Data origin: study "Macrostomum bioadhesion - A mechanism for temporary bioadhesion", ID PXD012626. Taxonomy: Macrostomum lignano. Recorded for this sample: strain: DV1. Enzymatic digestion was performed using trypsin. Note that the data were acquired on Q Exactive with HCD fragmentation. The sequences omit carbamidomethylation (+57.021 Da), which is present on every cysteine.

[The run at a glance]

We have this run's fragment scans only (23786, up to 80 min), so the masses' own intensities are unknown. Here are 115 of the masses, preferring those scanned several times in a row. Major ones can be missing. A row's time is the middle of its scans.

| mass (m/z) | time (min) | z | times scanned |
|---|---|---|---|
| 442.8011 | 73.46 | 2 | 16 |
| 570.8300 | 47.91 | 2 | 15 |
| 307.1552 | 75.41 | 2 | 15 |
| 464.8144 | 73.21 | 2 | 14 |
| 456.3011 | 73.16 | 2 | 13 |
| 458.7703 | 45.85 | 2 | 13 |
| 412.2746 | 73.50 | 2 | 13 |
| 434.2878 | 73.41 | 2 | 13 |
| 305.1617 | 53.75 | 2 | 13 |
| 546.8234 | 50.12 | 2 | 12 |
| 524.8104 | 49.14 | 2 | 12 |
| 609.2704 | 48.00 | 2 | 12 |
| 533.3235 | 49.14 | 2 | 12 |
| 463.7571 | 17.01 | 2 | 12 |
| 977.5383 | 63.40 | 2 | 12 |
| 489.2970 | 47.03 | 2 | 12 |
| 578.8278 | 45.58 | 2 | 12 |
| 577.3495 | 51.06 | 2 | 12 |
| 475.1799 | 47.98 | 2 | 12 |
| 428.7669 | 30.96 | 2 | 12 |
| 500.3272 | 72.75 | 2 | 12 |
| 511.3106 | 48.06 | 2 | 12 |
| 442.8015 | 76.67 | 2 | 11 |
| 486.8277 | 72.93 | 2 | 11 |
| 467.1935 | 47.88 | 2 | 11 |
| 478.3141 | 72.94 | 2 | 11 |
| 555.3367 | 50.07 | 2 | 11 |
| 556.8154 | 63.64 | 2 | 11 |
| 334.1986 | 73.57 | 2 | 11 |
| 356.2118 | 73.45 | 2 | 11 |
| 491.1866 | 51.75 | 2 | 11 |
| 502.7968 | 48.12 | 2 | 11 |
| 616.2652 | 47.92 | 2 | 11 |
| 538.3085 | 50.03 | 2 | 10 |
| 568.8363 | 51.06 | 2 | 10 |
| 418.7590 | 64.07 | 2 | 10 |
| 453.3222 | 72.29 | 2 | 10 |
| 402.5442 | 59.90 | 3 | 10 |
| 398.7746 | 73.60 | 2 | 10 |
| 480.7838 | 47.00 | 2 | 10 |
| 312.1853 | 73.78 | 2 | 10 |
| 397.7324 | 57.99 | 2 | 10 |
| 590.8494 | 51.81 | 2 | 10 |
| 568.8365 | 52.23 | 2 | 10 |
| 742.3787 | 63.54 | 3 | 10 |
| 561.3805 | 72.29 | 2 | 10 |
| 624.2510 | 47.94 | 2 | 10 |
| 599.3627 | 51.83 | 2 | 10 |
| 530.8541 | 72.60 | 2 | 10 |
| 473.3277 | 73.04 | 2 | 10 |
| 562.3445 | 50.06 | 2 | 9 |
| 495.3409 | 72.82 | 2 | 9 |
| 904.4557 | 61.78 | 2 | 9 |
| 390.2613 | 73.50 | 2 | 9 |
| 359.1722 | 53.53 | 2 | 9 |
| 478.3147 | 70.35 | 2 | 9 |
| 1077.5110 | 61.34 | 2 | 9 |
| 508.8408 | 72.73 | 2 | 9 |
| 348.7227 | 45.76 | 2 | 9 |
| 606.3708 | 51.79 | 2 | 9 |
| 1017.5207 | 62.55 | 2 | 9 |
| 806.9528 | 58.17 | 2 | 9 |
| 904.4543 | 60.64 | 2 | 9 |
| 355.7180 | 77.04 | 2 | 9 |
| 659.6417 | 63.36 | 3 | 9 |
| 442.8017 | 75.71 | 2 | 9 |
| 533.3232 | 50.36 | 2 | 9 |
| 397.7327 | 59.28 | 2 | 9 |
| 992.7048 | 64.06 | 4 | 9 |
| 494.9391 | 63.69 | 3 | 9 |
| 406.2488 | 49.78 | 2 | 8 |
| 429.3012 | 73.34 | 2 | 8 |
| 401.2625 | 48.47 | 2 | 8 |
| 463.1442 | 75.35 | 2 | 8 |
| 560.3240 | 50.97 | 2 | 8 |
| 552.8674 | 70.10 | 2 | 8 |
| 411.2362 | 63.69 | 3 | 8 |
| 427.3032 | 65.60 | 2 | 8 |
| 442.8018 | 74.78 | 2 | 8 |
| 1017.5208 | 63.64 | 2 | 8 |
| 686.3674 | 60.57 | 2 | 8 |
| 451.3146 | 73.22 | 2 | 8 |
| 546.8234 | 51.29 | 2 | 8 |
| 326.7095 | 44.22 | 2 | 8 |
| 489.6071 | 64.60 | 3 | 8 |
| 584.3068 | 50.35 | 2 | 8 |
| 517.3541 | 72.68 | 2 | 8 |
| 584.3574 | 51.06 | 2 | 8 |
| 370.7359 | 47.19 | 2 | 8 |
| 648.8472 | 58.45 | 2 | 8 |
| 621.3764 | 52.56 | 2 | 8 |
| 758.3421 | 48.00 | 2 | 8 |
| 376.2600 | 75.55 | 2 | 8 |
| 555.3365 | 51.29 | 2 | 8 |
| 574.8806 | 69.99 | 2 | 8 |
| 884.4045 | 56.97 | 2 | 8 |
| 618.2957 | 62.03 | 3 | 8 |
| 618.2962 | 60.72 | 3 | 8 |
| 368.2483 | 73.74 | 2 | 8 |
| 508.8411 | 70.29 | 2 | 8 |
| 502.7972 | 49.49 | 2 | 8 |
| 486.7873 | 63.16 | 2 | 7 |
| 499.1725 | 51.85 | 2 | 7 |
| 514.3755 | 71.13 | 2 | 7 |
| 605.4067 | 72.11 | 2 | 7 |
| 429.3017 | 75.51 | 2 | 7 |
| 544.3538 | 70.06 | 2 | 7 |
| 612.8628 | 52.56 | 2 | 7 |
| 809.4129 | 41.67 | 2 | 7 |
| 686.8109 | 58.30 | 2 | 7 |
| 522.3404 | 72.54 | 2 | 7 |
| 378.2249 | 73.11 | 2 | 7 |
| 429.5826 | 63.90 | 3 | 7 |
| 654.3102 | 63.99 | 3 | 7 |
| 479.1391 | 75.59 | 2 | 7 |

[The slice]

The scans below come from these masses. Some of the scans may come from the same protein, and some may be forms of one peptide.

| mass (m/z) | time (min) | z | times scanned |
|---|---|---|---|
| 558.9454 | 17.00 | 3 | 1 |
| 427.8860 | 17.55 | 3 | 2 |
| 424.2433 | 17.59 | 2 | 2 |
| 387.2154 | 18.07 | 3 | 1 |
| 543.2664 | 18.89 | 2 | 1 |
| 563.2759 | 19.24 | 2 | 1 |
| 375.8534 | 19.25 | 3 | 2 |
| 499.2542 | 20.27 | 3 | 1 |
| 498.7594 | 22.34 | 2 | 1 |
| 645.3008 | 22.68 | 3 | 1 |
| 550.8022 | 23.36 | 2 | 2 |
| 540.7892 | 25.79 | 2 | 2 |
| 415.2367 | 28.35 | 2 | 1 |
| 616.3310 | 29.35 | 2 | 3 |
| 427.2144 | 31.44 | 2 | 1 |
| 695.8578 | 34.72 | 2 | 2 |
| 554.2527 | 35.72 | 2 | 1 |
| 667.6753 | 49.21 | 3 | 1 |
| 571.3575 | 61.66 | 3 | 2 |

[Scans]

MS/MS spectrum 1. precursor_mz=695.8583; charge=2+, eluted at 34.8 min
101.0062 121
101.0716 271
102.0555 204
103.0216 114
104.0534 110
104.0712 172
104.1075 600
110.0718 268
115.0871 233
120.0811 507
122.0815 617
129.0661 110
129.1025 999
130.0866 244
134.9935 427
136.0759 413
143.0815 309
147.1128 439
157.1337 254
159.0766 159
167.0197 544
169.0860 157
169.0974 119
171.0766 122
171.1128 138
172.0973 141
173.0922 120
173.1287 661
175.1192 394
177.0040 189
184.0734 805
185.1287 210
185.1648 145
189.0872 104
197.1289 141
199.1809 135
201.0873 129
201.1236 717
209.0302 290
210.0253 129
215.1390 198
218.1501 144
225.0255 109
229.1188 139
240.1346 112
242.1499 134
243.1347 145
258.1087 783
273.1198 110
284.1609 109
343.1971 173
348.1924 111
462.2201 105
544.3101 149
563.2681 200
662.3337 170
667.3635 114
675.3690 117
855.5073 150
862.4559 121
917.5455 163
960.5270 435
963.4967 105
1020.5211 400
Best hit: AADIGTSIVTDEAK, 0.99
Protein: Angiotensin-converting enzyme (A0A1I8HDQ1)
Fragment annotation: y1+ (147.1128), y2+ (218.1501), y4+ (462.2201), y5+ (563.2681), y6+ (662.3337), y8+ (862.4559), y9+ (963.4967), y10+ (1020.5211), b2+ (143.0815), b3+ (258.1087), y1-H2O+ (129.1025), y1-NH3+ (130.0866), y2-NH3+ (201.1236), a2+ (115.0871), imm(E) (102.0555)

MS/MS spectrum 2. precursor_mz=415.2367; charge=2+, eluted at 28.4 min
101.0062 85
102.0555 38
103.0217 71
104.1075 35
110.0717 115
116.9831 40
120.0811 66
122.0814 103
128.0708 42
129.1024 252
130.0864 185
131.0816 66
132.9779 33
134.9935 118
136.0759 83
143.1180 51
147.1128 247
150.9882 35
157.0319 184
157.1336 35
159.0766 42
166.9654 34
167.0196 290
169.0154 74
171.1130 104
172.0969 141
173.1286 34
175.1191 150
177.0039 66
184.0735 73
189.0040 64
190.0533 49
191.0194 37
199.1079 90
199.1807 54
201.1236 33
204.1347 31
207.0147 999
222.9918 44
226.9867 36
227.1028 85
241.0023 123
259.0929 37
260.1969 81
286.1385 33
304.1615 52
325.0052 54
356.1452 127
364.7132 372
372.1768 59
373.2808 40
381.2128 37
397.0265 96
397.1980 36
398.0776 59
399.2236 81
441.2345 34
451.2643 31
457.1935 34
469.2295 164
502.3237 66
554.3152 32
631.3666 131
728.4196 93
Best hit: TPEELIK, 0.99
Protein: Proteasome subunit alpha type-1 (BOX15_Mlig001384g1, A0A267FV37)
Fragment annotation: y1+ (147.1128), y2+ (260.1969), y3+ (373.2808), y4+ (502.3237), y5+ (631.3666), y6+ (728.4196), y6++ (364.7132), b2+ (199.1079), b4+ (457.1935), y1-H2O+ (129.1024), y1-NH3+ (130.0864), a2+ (171.1130), internal PEE (356.1452), internal EEL (372.1768), internal PEEL (469.2295), imm(E) (102.0555)

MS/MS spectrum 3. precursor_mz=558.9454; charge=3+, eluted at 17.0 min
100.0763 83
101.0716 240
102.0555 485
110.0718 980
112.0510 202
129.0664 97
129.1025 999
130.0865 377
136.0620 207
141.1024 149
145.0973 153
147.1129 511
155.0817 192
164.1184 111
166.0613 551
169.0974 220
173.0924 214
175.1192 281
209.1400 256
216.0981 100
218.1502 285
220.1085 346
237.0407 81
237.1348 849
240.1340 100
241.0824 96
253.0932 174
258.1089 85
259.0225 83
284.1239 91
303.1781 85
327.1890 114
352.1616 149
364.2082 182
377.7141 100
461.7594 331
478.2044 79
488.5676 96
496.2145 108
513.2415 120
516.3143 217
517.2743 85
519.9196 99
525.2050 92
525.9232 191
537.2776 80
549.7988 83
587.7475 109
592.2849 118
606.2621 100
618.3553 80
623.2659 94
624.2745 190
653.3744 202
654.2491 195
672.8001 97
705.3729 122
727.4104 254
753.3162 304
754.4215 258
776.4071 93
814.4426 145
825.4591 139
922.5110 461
Best hit: VHDGSQEPATHNALAK, 0.99
Protein: Clathrin-link domain-containing protein (A0A1I8FS70)
Fragment annotation: y1+ (147.1129), y2+ (218.1502), y5+ (516.3143), y6+ (653.3744), y6++ (327.1890), y7+ (754.4215), y7++ (377.7141), y8+ (825.4591), y9+ (922.5110), y9++ (461.7594), y15+++ (525.9232), b2+ (237.1348), b3+ (352.1616), b5+ (496.2145), b6+ (624.2745), b7+ (753.3162), b13++ (672.8001), y1-H2O+ (129.1025), y1-NH3+ (130.0865), y10-H2O++ (517.2743), b5-H2O+ (478.2044), b6-H2O+ (606.2621), a2+ (209.1400), internal PA-CO (141.1024), internal AT-CO (145.0973), internal AT-H2O (155.0817), internal PA (169.0974), internal AT (173.0924), internal SQ (216.0981), internal HD (253.0932), internal QE (258.1089), internal PATHNA (592.2849), imm(Q) (101.0716), imm(E) (102.0555), imm(H) (110.0718)

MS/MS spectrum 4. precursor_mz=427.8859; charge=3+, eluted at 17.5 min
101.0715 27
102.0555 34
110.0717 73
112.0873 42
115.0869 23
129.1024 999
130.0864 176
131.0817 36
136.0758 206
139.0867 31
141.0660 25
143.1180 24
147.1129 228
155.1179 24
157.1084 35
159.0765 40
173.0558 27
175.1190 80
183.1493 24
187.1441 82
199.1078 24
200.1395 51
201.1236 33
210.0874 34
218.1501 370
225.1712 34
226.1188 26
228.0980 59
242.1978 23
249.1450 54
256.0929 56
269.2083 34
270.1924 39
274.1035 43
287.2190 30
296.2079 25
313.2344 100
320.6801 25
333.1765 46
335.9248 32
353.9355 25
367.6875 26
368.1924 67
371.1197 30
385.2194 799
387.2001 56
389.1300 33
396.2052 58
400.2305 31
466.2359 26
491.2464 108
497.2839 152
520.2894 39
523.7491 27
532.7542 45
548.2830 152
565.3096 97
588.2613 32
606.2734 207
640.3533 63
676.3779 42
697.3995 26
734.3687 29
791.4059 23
Best hit: RLDYKDGTDAK, 0.99
Protein: Secreted protein (A0A1I8IYT8)
Fragment annotation: y1+ (147.1129), y2+ (218.1501), y3+ (333.1765), y5+ (491.2464), y6+ (606.2734), y7+ (734.3687), y7++ (367.6875), b2+ (270.1924), b3+ (385.2194), b4+ (548.2830), b5+ (676.3779), b6+ (791.4059), b6++ (396.2052), b9++ (532.7542), y1-H2O+ (129.1024), y1-NH3+ (130.0864), y2-H2O+ (200.1395), y2-NH3+ (201.1236), y6-H2O+ (588.2613), b3-NH3+ (368.1924), b6-H2O++ (387.2001), b8-H2O++ (466.2359), b9-H2O++ (523.7491), a2+ (242.1978), a4+ (520.2894), internal GT-CO (131.0817), internal GT-H2O (141.0660), internal GT (159.0765), internal DG (173.0558), internal DGT-H2O (256.0929), internal DGT (274.1035), internal DGTD (389.1300), imm(R-NH3) (112.0873), imm(Y) (136.0758)

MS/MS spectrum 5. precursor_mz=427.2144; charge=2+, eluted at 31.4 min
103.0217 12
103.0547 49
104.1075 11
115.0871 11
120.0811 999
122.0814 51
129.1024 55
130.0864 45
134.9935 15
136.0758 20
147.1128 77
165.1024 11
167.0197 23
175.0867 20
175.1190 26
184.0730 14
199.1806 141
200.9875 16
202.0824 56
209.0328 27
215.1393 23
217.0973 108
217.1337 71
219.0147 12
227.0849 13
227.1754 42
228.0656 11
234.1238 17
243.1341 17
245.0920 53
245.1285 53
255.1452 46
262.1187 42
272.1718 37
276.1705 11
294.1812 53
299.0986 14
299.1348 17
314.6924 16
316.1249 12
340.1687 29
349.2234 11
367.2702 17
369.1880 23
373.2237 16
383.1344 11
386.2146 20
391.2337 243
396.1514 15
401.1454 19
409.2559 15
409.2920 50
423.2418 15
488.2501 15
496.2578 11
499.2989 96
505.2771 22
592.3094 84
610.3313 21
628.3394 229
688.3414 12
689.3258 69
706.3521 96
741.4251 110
Best hit: FNSNPFK, 0.99
Protein: Uncharacterized protein (BOX15_Mlig011635g2, A0A267E785)
Fragment annotation: y1+ (147.1128), y2+ (294.1812), y3+ (391.2337), y4+ (505.2771), y5+ (592.3094), y6+ (706.3521), b2+ (262.1187), y1-H2O+ (129.1024), y1-NH3+ (130.0864), y2-H2O+ (276.1705), y3-H2O+ (373.2237), y4-NH3+ (488.2501), y6-H2O+ (688.3414), y6-NH3+ (689.3258), b2-NH3+ (245.0920), a2+ (234.1238), internal NS-H2O (184.0730), internal NS (202.0824), internal PF-CO (217.1337), internal PF (245.1285), internal SNP (299.1348), internal NSN (316.1249), imm(F) (120.0811)

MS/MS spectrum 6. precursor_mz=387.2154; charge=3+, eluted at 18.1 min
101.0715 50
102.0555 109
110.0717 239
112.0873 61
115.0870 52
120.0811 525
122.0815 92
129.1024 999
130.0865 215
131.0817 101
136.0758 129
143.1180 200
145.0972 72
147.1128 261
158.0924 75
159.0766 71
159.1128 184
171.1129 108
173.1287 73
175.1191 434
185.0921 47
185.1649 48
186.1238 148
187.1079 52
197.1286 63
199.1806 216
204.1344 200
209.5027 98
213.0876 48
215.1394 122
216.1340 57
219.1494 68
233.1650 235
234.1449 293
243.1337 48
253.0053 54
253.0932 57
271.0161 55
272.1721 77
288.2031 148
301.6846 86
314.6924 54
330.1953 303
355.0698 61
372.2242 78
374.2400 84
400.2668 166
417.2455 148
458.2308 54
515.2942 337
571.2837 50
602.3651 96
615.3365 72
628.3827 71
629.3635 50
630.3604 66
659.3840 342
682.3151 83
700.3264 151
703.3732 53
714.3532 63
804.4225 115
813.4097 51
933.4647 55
Best hit: IIETTRPDSK, 0.90
Protein: Uncharacterized protein (BOX15_Mlig012040g2, A0A267GB91)
Fragment annotation: y1+ (147.1128), y2+ (234.1449), y6+ (703.3732), y7+ (804.4225), y8+ (933.4647), y1-H2O+ (129.1024), y1-NH3+ (130.0865), y2-H2O+ (216.1340), y8-H2O++ (458.2308), a2+ (199.1806), imm(E) (102.0555), imm(R-NH3) (112.0873)

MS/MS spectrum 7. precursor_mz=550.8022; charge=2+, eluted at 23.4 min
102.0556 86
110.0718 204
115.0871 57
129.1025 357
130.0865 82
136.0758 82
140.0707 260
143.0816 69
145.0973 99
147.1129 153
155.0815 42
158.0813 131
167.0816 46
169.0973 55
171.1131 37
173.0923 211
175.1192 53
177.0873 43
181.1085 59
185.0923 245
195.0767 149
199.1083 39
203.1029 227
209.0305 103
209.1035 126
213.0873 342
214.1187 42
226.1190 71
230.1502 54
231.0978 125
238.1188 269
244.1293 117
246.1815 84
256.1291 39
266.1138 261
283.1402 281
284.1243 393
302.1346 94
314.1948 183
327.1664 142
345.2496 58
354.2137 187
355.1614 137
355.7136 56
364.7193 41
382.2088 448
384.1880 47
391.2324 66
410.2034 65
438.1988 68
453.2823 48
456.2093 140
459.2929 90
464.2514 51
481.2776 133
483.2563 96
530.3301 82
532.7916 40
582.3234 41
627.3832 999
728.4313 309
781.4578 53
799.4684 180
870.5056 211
Best hit: ETAATPANVVK, 0.99
Protein: Secreted protein (A0A1I8IYT8)
Fragment annotation: y1+ (147.1129), y2+ (246.1815), y3+ (345.2496), y4+ (459.2929), y5+ (530.3301), y6+ (627.3832), y6++ (314.1948), y7+ (728.4313), y7++ (364.7193), y8+ (799.4684), y9+ (870.5056), b2+ (231.0978), b3+ (302.1346), y1-H2O+ (129.1025), y1-NH3+ (130.0865), y7-H2O++ (355.7136), y8-H2O+ (781.4578), y8-H2O++ (391.2324), b2-H2O+ (213.0873), b3-H2O+ (284.1243), b4-H2O+ (355.1614), b5-H2O+ (456.2093), a1+ (102.0556), a2+ (203.1029), internal AA-CO (115.0871), internal AA (143.0816), internal TA-CO (145.0973), internal TA-H2O (155.0815), internal PA (169.0973), internal TP-CO (171.1131), internal TA (173.0923), internal TP (199.1083), internal NV (214.1187), internal TAA-H2O (226.1190), internal TAA (244.1293), internal PAN (283.1402), internal PANV (382.2088), internal TPAN (384.1880), internal PANVV (481.2776)

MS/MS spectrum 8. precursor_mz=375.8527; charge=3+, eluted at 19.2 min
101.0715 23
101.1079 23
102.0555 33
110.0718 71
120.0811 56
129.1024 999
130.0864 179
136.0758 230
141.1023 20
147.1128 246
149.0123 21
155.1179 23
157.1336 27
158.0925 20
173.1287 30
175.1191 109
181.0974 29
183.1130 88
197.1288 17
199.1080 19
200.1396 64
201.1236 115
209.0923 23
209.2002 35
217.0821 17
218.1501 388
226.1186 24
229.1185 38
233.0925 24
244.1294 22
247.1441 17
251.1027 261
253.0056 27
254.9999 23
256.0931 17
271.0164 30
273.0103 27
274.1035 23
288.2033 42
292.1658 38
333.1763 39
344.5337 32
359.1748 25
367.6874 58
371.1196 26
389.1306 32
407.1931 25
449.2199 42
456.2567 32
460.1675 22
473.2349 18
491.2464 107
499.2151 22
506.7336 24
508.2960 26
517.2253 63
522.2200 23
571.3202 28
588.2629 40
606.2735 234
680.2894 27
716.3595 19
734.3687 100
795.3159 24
Compared with scan 4, this peptide measures about 156.10 Da lighter. Shared peaks include scan 4's y1+, y2+, y3+, y5+, y6+, y7+ and y7++. Moved by the same mass: that scan's b3+ to 229.1185 (b2+ here).
Best hit: LDYKDGTDAK, 0.99
Protein: Secreted protein (A0A1I8IYT8)
Fragment annotation: y1+ (147.1128), y2+ (218.1501), y3+ (333.1763), y5+ (491.2464), y6+ (606.2735), y7+ (734.3687), y7++ (367.6874), y8++ (449.2199), y9++ (506.7336), b2+ (229.1185), y1-H2O+ (129.1024), y1-NH3+ (130.0864), y2-H2O+ (200.1396), y5-H2O+ (473.2349), y6-H2O+ (588.2629), y7-H2O+ (716.3595), y7-NH3++ (359.1748), a2+ (201.1236), internal TD (217.0821), internal KD (244.1294), internal DGT-H2O (256.0931), internal DGT (274.1035), internal YK (292.1658), internal DGTD (389.1306), internal DYK (407.1931), internal DYKD (522.2200), imm(K) (101.1079), imm(Y) (136.0758)

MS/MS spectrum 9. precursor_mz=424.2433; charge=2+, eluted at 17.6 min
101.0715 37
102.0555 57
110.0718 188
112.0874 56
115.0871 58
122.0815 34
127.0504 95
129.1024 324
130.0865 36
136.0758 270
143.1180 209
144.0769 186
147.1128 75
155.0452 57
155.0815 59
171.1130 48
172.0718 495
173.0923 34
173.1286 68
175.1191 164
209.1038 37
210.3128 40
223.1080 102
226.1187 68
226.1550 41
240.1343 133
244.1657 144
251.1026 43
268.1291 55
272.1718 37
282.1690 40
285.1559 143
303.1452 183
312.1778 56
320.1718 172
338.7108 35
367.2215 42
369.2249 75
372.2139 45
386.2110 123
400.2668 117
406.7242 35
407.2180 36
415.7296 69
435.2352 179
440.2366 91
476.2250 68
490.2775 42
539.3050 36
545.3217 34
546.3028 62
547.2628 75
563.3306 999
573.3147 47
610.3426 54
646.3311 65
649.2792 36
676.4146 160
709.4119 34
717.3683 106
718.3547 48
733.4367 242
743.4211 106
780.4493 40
Best hit: NGIYRPK, 0.99
Protein: 60S ribosomal protein L29 (BOX15_Mlig007628g1, A0A267GG75)
Fragment annotation: y1+ (147.1128), y2+ (244.1657), y3+ (400.2668), y4+ (563.3306), y4++ (282.1690), y5+ (676.4146), y5++ (338.7108), y6+ (733.4367), y6++ (367.2215), b2+ (172.0718), b3+ (285.1559), y1-H2O+ (129.1024), y1-NH3+ (130.0865), y2-H2O+ (226.1550), y4-H2O+ (545.3217), y4-NH3+ (546.3028), b2-NH3+ (155.0452), b3-NH3+ (268.1291), a2+ (144.0769), precursor-NH3++ (415.7296), internal GI-CO (143.1180), internal GI (171.1130), internal YR (320.1718), internal GIYR (490.2775), imm(R-NH3) (112.0874), imm(Y) (136.0758)

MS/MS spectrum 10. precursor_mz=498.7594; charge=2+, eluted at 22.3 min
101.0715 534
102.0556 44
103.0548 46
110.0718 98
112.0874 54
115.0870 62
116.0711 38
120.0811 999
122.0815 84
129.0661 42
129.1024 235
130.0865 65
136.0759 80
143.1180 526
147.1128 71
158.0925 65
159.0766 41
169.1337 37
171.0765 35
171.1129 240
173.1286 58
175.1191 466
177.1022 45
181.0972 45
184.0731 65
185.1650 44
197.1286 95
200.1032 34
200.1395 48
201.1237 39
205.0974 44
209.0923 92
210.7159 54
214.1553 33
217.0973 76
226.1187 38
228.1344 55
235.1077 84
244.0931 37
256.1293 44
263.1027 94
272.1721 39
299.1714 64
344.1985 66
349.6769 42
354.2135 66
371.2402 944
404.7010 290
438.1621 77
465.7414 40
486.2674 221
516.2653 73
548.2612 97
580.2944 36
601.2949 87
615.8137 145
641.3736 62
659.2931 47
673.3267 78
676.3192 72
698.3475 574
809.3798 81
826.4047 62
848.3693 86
Best hit: AVQPDDPVR, 0.99
Protein: Coatomer subunit beta (A0A1I8IAJ2)
Fragment annotation: y1+ (175.1191), y3+ (371.2402), y4+ (486.2674), y5+ (601.2949), y6+ (698.3475), y6++ (349.6769), y7+ (826.4047), b2+ (171.1129), b3+ (299.1714), y1-NH3+ (158.0925), y3-NH3+ (354.2135), y7-NH3+ (809.3798), y7-H2O++ (404.7010), a2+ (143.1180), internal PV-CO (169.1337), internal PV (197.1286), internal VQ-CO (200.1395), internal QP (226.1187), internal VQ (228.1344), imm(Q) (101.0715), imm(R-NH3) (112.0874)

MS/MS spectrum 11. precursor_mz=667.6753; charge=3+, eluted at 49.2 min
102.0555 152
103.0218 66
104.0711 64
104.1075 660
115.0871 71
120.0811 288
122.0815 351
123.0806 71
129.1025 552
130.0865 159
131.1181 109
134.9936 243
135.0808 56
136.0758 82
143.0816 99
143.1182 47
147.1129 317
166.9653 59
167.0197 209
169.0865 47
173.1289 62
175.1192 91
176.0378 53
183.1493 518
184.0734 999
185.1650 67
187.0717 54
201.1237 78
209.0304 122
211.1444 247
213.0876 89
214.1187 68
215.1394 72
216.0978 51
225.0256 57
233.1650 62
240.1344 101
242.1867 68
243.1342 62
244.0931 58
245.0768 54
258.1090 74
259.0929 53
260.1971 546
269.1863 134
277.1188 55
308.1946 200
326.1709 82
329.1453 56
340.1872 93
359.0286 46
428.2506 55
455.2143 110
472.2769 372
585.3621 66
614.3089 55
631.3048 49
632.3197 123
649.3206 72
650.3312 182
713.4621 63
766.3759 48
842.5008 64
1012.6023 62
Best hit: PLEDFEEEGLEKIPDLK, 0.99
Protein: Uncharacterized protein (BOX15_Mlig012040g2, A0A267GB91)
Fragment annotation: y1+ (147.1129), y2+ (260.1971), y4+ (472.2769), y5+ (585.3621), y6+ (713.4621), y7+ (842.5008), y9+ (1012.6023), b2+ (211.1444), b3+ (340.1872), b4+ (455.2143), y1-H2O+ (129.1025), y1-NH3+ (130.0865), y2-H2O+ (242.1867), a2+ (183.1493), internal IPD (326.1709), internal GLEK (428.2506), imm(E) (102.0555), imm(F) (120.0811)

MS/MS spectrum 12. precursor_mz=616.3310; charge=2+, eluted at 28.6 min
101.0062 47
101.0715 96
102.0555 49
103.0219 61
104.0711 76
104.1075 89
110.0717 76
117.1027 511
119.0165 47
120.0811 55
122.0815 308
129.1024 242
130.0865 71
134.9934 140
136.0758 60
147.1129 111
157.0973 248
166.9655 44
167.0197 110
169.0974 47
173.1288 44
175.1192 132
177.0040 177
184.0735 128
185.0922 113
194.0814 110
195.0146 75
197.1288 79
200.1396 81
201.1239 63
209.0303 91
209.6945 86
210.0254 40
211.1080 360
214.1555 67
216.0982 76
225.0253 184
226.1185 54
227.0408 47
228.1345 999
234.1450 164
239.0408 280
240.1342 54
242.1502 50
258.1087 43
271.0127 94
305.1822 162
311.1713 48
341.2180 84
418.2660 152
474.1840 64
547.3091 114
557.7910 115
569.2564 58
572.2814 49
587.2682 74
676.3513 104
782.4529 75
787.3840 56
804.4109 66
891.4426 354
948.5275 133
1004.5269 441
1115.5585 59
Best hit: VQLSQEELASK, 0.99
Protein: Small nuclear ribonucleoprotein Sm D2 (BOX15_Mlig003102g1, A0A267G5Q1)
Fragment annotation: y1+ (147.1129), y2+ (234.1450), y3+ (305.1822), y4+ (418.2660), y5+ (547.3091), y6+ (676.3513), y7+ (804.4109), y8+ (891.4426), y9+ (1004.5269), b2+ (228.1345), b3+ (341.2180), y1-H2O+ (129.1024), y1-NH3+ (130.0865), y7-NH3+ (787.3840), y10-NH3+ (1115.5585), y10-H2O++ (557.7910), b2-NH3+ (211.1080), a2+ (200.1396), internal LS-CO (173.1288), internal LS (201.1239), internal QL-CO (214.1555), internal SQ (216.0982), internal QL (242.1502), internal QE (258.1087), internal SQEE (474.1840), imm(Q) (101.0715), imm(E) (102.0555)

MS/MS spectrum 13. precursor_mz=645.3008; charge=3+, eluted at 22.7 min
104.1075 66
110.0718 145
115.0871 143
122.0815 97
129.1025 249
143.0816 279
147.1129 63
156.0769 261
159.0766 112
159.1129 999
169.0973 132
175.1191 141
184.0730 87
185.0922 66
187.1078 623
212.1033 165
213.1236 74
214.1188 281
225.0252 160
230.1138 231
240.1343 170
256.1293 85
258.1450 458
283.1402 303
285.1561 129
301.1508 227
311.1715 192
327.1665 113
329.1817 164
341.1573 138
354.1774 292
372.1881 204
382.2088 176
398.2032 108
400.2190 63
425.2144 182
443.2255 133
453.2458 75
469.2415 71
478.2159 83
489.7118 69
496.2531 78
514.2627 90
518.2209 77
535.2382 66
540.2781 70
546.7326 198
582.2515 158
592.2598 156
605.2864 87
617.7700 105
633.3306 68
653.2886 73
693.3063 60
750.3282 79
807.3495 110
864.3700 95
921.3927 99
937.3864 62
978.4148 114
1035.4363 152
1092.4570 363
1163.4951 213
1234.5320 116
Best hit: SVAAAASAAAAGGGGGGGTGGHGGAH, 0.99
Protein: U6 snRNA-associated Sm-like protein LSm2 (BOX15_Mlig022163g1, A0A267E9I4)
Fragment annotation: y1+ (156.0769), y4+ (341.1573), y5+ (478.2159), y6+ (535.2382), y7+ (592.2598), y8+ (693.3063), y9+ (750.3282), y10+ (807.3495), y11+ (864.3700), y12+ (921.3927), y13+ (978.4148), y13++ (489.7118), y14+ (1035.4363), y14++ (518.2209), y15+ (1092.4570), y15++ (546.7326), y16+ (1163.4951), y16++ (582.2515), y17+ (1234.5320), y17++ (617.7700), y18++ (653.2886), b2+ (187.1078), b3+ (258.1450), b4+ (329.1817), b5+ (400.2190), b2-H2O+ (169.0973), b3-H2O+ (240.1343), b4-H2O+ (311.1715), b5-H2O+ (382.2088), b6-H2O+ (453.2458), b7-H2O+ (540.2781), a2+ (159.1129), internal AA-CO (115.0871), internal AA (143.0816), internal AS (159.0766), internal AAS-H2O (212.1033), internal AAA (214.1188), internal AAS (230.1138), internal AAAA (285.1561), internal AAAS (301.1508), imm(H) (110.0718)

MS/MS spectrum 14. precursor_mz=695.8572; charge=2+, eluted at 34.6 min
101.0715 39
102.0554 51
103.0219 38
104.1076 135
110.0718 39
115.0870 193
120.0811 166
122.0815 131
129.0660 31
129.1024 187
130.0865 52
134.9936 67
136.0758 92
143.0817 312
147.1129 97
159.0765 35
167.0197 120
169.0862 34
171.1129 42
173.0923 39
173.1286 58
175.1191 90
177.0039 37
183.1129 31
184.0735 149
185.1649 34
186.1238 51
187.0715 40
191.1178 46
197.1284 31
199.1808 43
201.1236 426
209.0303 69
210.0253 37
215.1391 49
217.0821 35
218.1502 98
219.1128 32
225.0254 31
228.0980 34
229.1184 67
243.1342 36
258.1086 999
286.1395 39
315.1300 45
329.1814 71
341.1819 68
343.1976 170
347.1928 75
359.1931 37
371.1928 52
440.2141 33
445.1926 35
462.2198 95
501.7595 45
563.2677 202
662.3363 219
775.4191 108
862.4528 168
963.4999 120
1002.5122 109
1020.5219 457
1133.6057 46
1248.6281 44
The same precursor as scan 1 and at about the same time. Shared peaks include that scan's y1+, y2+, y4+, y5+, y6+, y8+, y9+ and y10+.
Best hit: AADIGTSIVTDEAK, 0.99
Protein: Angiotensin-converting enzyme (A0A1I8HDQ1)
Fragment annotation: y1+ (147.1129), y2+ (218.1502), y3+ (347.1928), y4+ (462.2198), y5+ (563.2677), y6+ (662.3363), y7+ (775.4191), y8+ (862.4528), y9+ (963.4999), y10+ (1020.5219), y11+ (1133.6057), y12+ (1248.6281), b2+ (143.0817), b3+ (258.1086), b4+ (371.1928), y1-H2O+ (129.1024), y1-NH3+ (130.0865), y2-NH3+ (201.1236), y3-H2O+ (329.1814), y4-NH3+ (445.1926), y10-H2O+ (1002.5122), y10-H2O++ (501.7595), a2+ (115.0870), a4+ (343.1976), internal GT (159.0765), internal IG (171.1129), internal AD (187.0715), internal TD (217.0821), internal DI (229.1184), internal DIG (286.1395), internal IGTS (359.1931), imm(E) (102.0554)

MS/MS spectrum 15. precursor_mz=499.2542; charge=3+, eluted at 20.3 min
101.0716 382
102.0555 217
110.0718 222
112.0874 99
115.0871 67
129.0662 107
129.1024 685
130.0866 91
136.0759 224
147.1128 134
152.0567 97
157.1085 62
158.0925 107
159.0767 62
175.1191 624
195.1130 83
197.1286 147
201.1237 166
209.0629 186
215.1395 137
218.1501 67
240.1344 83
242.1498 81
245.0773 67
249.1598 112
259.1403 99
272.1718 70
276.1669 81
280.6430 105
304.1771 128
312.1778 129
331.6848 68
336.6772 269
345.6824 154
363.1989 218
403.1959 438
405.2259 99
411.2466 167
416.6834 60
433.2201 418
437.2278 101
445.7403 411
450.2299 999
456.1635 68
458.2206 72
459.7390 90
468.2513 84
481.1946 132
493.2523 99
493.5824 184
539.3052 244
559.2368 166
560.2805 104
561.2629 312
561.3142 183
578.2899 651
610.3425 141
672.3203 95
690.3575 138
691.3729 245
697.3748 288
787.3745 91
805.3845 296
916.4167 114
Best hit: RFEKEDLQSSTR, 0.99
Protein: Eukaryotic translation initiation factor 3 subunit B (BOX15_Mlig024115g2, A0A267E5Z1)
Fragment annotation: y1+ (175.1191), y2+ (276.1669), y3+ (363.1989), y4+ (450.2299), y5+ (578.2899), y6+ (691.3729), b2+ (304.1771), b3+ (433.2201), b4+ (561.3142), b5+ (690.3575), b5++ (345.6824), b6+ (805.3845), b6++ (403.1959), b7++ (459.7390), y1-H2O+ (157.1085), y1-NH3+ (158.0925), y2-NH3+ (259.1403), y5-H2O+ (560.2805), y5-NH3+ (561.2629), y5-H2O++ (280.6430), b5-H2O++ (336.6772), b6-H2O+ (787.3745), a3+ (405.2259), precursor-H2O+++ (493.2523), precursor-NH3+++ (493.5824), internal LQ (242.1498), internal ED (245.0773), imm(Q) (101.0716), imm(E) (102.0555), imm(R-NH3) (112.0874)
Likely also present: DGKEELQSAQVHR (3+), giving y2+ (312.1778), y3+ (411.2466), y4+ (539.3052), b5+ (559.2368), y5+ (610.3425), b6+ (672.3203), y6+ (697.3748)

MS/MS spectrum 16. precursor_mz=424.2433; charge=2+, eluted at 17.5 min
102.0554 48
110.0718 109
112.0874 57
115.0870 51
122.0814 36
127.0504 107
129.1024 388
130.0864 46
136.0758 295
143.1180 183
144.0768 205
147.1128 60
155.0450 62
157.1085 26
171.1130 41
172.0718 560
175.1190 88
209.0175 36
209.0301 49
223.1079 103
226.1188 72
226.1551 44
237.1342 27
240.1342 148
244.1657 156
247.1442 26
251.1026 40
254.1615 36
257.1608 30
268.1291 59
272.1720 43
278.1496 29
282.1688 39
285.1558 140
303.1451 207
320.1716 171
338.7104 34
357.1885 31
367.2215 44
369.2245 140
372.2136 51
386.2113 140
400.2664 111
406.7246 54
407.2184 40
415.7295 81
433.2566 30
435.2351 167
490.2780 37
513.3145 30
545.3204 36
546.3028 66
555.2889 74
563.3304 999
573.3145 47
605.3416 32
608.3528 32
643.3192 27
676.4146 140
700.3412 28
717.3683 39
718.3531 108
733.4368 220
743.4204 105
Same precursor as scan 9 and at about the same time. The peaks in common include that scan's y2+, y3+, y4+, y4++, y5+, y5++, y6+ and y6++.
Best hit: NGIYRPK, 0.99
Protein: 60S ribosomal protein L29 (BOX15_Mlig007628g1, A0A267GG75)
Fragment annotation: y1+ (147.1128), y2+ (244.1657), y3+ (400.2664), y4+ (563.3304), y4++ (282.1688), y5+ (676.4146), y5++ (338.7104), y6+ (733.4368), y6++ (367.2215), b2+ (172.0718), b3+ (285.1558), y1-H2O+ (129.1024), y1-NH3+ (130.0864), y2-H2O+ (226.1551), y4-H2O+ (545.3204), y4-NH3+ (546.3028), b2-NH3+ (155.0450), b3-NH3+ (268.1291), a2+ (144.0768), a3+ (257.1608), precursor-NH3++ (415.7295), internal GI-CO (143.1180), internal GI (171.1130), internal RP (254.1615), internal YR (320.1716), internal IYR (433.2566), internal GIYR (490.2780), imm(R-NH3) (112.0874), imm(Y) (136.0758)

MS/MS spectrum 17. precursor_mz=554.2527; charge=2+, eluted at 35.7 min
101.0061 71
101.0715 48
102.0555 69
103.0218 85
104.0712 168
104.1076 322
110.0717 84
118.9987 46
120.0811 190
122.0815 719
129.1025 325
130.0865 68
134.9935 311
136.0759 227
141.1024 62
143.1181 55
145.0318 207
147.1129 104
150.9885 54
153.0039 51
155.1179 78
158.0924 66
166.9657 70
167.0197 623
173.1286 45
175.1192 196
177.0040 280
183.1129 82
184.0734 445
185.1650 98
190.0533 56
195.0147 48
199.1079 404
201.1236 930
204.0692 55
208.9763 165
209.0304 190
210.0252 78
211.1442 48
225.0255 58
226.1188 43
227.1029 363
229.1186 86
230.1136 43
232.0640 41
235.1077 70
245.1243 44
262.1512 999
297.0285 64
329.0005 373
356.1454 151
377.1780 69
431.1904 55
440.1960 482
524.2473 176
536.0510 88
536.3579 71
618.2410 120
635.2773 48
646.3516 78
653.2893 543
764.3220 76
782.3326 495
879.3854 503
Best hit: DLPEEFDSR, 0.99
Protein: Cathepsin B-like cysteine proteinase (A0A1I8GDM9)
Fragment annotation: y1+ (175.1192), y2+ (262.1512), y3+ (377.1780), y4+ (524.2473), y5+ (653.2893), y6+ (782.3326), y7+ (879.3854), y7++ (440.1960), b2+ (229.1186), y1-NH3+ (158.0924), y2-NH3+ (245.1243), y5-H2O+ (635.2773), y6-H2O+ (764.3220), y7-H2O++ (431.1904), a2+ (201.1236), internal PE-CO (199.1079), internal LP (211.1442), internal PE (227.1029), internal PEE (356.1454), internal PEEFD (618.2410), imm(E) (102.0555), imm(F) (120.0811)

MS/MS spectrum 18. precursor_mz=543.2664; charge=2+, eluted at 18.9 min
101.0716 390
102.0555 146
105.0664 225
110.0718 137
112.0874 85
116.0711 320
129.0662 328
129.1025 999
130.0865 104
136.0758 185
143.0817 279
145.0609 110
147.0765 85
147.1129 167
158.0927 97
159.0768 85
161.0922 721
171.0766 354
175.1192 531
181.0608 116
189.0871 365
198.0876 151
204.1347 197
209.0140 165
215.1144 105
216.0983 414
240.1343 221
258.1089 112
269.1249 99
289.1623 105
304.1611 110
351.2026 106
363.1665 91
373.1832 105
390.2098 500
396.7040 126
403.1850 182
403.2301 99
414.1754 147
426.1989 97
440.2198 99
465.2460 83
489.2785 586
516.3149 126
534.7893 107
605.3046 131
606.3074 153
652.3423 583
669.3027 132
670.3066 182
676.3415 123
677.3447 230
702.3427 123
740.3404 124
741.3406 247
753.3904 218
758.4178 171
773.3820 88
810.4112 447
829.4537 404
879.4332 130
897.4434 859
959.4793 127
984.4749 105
Best hit: TSSGTYVTNR, 0.99
Protein: Proteasome subunit beta (BOX15_Mlig026180g3, A0A267H2K8)
Fragment annotation: y1+ (175.1192), y2+ (289.1623), y3+ (390.2098), y4+ (489.2785), y5+ (652.3423), y6+ (753.3904), y7+ (810.4112), y8+ (897.4434), y9+ (984.4749), b2+ (189.0871), y1-NH3+ (158.0927), y3-NH3+ (373.1832), y7-H2O++ (396.7040), y8-H2O+ (879.4332), y8-H2O++ (440.2198), b2-H2O+ (171.0766), b3-H2O+ (258.1089), a2+ (161.0922), internal SG (145.0609), internal GT (159.0768), imm(R-NH3) (112.0874), imm(Y) (136.0758)
Likely also present: GASQAGM[+15.9949]NFGK (2+), giving b2+ (129.0662), y1+ (147.1129), y2+ (204.1347), b3+ (216.0983), y3+ (351.2026), y4+ (465.2460), y6+ (669.3027), y7+ (740.3404)

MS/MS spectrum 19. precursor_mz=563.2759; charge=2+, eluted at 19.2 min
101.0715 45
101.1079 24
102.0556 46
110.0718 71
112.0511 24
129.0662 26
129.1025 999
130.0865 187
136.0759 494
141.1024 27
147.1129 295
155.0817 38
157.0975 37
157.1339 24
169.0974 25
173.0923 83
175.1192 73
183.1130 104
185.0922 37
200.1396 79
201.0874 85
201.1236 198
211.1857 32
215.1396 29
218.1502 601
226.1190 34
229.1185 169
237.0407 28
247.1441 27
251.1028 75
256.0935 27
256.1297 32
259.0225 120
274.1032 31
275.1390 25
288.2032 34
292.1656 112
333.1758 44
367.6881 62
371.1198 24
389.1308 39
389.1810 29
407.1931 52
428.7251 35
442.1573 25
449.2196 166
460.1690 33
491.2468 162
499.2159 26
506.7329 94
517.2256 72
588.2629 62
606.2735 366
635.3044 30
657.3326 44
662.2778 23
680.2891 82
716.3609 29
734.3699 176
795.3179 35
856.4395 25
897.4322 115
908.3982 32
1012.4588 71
The same neutral mass as scan 8, at another charge and at about the same time. Shared peaks include that scan's y2+, y3+, y5+, y6+, y7+, y7++, y8++ and y9++.
Best hit: LDYKDGTDAK, 0.99
Protein: Secreted protein (A0A1I8IYT8)
Fragment annotation: y1+ (147.1129), y2+ (218.1502), y3+ (333.1758), y5+ (491.2468), y6+ (606.2735), y7+ (734.3699), y7++ (367.6881), y8+ (897.4322), y8++ (449.2196), y9+ (1012.4588), y9++ (506.7329), b2+ (229.1185), b5+ (635.3044), b8+ (908.3982), y1-H2O+ (129.1025), y1-NH3+ (130.0865), y2-H2O+ (200.1396), y6-H2O+ (588.2629), y7-H2O+ (716.3609), a2+ (201.1236), internal DGT-H2O (256.0935), internal DGT (274.1032), internal YK (292.1656), internal DGTD (389.1308), internal DYK (407.1931), imm(K) (101.1079), imm(Y) (136.0759)

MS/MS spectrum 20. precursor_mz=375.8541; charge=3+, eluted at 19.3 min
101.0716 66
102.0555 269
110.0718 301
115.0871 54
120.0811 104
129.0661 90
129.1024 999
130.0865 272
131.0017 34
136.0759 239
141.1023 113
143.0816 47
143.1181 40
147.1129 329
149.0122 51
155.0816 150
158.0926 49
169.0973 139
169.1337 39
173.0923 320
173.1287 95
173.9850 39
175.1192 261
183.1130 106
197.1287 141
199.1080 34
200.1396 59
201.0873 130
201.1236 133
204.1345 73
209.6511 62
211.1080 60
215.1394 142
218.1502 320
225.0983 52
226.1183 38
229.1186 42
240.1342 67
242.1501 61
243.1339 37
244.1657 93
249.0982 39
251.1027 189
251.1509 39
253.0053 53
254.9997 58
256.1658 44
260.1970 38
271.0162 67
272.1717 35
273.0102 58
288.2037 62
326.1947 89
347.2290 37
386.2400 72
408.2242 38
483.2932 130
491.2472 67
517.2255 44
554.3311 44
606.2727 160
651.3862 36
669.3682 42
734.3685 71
Same neutral mass as scan 19, in a different charge state and at about the same time. Recurring here: scan 19's b2+, y1+, y2+, y5+, y6+ and y7+.
Best hit: LDYKDGTDAK, 0.99
Protein: Secreted protein (A0A1I8IYT8)
Fragment annotation: y1+ (147.1129), y2+ (218.1502), y5+ (491.2472), y6+ (606.2727), y7+ (734.3685), b2+ (229.1186), y1-H2O+ (129.1024), y1-NH3+ (130.0865), y2-H2O+ (200.1396), b2-H2O+ (211.1080), a2+ (201.1236), imm(Y) (136.0759)

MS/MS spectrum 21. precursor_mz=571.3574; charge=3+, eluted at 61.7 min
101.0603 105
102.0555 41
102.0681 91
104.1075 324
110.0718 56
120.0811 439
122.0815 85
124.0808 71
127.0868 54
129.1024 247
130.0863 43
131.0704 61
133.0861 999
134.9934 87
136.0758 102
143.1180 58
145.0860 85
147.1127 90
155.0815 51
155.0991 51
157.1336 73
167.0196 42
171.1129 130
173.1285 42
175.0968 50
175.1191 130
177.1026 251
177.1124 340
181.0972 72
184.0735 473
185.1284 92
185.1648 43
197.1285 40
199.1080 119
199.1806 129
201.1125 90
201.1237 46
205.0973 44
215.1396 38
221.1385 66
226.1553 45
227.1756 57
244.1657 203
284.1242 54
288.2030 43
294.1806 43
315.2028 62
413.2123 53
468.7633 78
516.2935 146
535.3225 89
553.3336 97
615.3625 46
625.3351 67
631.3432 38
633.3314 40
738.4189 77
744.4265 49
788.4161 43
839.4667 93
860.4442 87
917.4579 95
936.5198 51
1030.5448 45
Best hit: unknown

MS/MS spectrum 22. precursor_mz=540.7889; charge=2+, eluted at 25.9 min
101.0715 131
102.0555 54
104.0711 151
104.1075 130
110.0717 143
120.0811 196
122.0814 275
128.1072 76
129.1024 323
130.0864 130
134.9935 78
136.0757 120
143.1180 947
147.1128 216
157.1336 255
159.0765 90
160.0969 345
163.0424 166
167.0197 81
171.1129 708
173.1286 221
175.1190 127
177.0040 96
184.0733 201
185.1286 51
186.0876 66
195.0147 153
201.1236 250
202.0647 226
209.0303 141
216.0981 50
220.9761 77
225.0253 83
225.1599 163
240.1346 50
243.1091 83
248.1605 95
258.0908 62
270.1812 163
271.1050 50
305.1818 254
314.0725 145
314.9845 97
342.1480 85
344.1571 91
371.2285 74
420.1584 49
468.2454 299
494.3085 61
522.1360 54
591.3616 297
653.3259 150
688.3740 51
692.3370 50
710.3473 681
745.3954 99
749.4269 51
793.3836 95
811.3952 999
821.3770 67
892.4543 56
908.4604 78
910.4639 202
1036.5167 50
Best hit: GLVTGGQYGTK, 0.90 / GIVTGGQYGTK, 0.05
Mass alone cannot separate the I and L versions.
Protein: Cathepsin B-like cysteine proteinase (A0A1I8GDM9)
Fragment annotation (top candidate): y1+ (147.1128), y2+ (248.1605), y3+ (305.1818), y4+ (468.2454), y6+ (653.3259), y7+ (710.3473), y8+ (811.3952), y9+ (910.4639), b2+ (171.1129), b3+ (270.1812), b4+ (371.2285), y1-H2O+ (129.1024), y1-NH3+ (130.0864), y7-H2O+ (692.3370), y8-H2O+ (793.3836), y9-H2O+ (892.4543), a2+ (143.1180), internal TG (159.0765), internal VT-CO (173.1286), internal GQ (186.0876), internal VT (201.1236), internal TGG (216.0981), internal GGQ (243.1091), internal TGGQ (344.1571), imm(Q) (101.0715), imm(Y) (136.0757)

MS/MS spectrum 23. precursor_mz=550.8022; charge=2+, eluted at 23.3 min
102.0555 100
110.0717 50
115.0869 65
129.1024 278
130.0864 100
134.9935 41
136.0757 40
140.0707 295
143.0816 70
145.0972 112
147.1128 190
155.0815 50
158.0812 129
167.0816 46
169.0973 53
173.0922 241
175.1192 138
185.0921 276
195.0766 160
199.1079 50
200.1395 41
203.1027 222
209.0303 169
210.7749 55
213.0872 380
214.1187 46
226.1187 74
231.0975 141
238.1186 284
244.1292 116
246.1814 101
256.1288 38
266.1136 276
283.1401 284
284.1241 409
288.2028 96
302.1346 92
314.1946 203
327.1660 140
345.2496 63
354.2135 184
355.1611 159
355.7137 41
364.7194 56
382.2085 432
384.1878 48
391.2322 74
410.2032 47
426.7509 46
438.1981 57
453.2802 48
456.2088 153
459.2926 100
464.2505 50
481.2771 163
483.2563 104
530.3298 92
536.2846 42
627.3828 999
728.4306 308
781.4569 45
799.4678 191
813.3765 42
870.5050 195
The same precursor as scan 7 and at about the same time. Recurring here: scan 7's y4+, y5+, y6+, y6++, y7+, y7++, y8+ and y9+.
Best hit: ETAATPANVVK, 0.99
Protein: Secreted protein (A0A1I8IYT8)
Fragment annotation: y1+ (147.1128), y2+ (246.1814), y3+ (345.2496), y4+ (459.2926), y5+ (530.3298), y6+ (627.3828), y6++ (314.1946), y7+ (728.4306), y7++ (364.7194), y8+ (799.4678), y9+ (870.5050), b2+ (231.0975), b3+ (302.1346), y1-H2O+ (129.1024), y1-NH3+ (130.0864), y7-H2O++ (355.7137), y8-H2O+ (781.4569), y8-H2O++ (391.2322), y9-H2O++ (426.7509), b2-H2O+ (213.0872), b3-H2O+ (284.1241), b4-H2O+ (355.1611), b5-H2O+ (456.2088), a1+ (102.0555), a2+ (203.1027), internal AA-CO (115.0869), internal AA (143.0816), internal TA-CO (145.0972), internal TA-H2O (155.0815), internal PA (169.0973), internal TA (173.0922), internal TP (199.1079), internal NV (214.1187), internal TAA-H2O (226.1187), internal TAA (244.1292), internal PAN (283.1401), internal PANV (382.2085), internal TPAN (384.1878), internal PANVV (481.2771)

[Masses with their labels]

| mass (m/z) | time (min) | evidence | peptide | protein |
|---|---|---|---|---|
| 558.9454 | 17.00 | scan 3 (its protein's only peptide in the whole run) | VHDGSQEPATHNALAK | Clathrin-link domain-containing protein (A0A1I8FS70) (rests on one peptide) |
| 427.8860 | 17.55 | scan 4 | RLDYKDGTDAK | Secreted protein (A0A1I8IYT8) |
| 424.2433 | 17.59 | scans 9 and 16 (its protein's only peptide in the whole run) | NGIYRPK | 60S ribosomal protein L29 (A0A267GG75) (rests on one peptide) |
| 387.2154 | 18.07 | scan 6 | IIETTRPDSK | Uncharacterized protein (A0A267GB91) |
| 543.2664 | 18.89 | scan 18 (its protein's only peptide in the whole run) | TSSGTYVTNR | Proteasome subunit beta (A0A267H2K8) (rests on one peptide) |
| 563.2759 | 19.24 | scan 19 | LDYKDGTDAK | Secreted protein (A0A1I8IYT8) |
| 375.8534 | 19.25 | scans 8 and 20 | LDYKDGTDAK | Secreted protein (A0A1I8IYT8) |
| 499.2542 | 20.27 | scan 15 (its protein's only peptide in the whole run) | RFEKEDLQSSTR | Eukaryotic translation initiation factor 3 subunit B (A0A267E5Z1) (rests on one peptide) |
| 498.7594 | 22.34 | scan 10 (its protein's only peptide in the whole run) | AVQPDDPVR | Coatomer subunit beta (A0A1I8IAJ2) (rests on one peptide) |
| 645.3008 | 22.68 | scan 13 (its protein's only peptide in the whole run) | SVAAAASAAAAGGGGGGGTGGHGGAH | U6 snRNA-associated Sm-like protein LSm2 (A0A267E9I4) (rests on one peptide) |
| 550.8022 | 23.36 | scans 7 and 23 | ETAATPANVVK | Secreted protein (A0A1I8IYT8) |
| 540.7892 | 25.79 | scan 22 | GLVTGGQYGTK | Cathepsin B-like cysteine proteinase (A0A1I8GDM9) |
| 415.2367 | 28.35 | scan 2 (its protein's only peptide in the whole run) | TPEELIK | Proteasome subunit alpha type-1 (A0A267FV37) (rests on one peptide) |
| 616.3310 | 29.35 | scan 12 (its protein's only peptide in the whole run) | VQLSQEELASK | Small nuclear ribonucleoprotein Sm D2 (A0A267G5Q1) (rests on one peptide) |
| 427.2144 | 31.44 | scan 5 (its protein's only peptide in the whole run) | FNSNPFK | Uncharacterized protein (A0A267E785) (rests on one peptide) |
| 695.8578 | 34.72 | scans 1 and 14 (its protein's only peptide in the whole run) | AADIGTSIVTDEAK | Angiotensin-converting enzyme (A0A1I8HDQ1) (rests on one peptide) |
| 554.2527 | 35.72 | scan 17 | DLPEEFDSR | Cathepsin B-like cysteine proteinase (A0A1I8GDM9) |
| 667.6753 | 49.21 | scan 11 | PLEDFEEEGLEKIPDLK | Uncharacterized protein (A0A267GB91) |
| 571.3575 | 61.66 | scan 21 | unknown | - |

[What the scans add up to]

- Scans 4, 7, 8, 19, 20 and 23: 3 peptides of Secreted protein (A0A1I8IYT8). These scans cover residues 140-150 and 163-173 of its 453 residues.
- Scans 6 and 11: 2 peptides of Uncharacterized protein (BOX15_Mlig012040g2, A0A267GB91). These scans cover residues 2-18 and 353-362 of its 389 residues.
- Scans 17 and 22: 2 peptides of Cathepsin B-like cysteine proteinase (A0A1I8GDM9). These scans cover residues 220-228 and 307-317 of its 457 residues.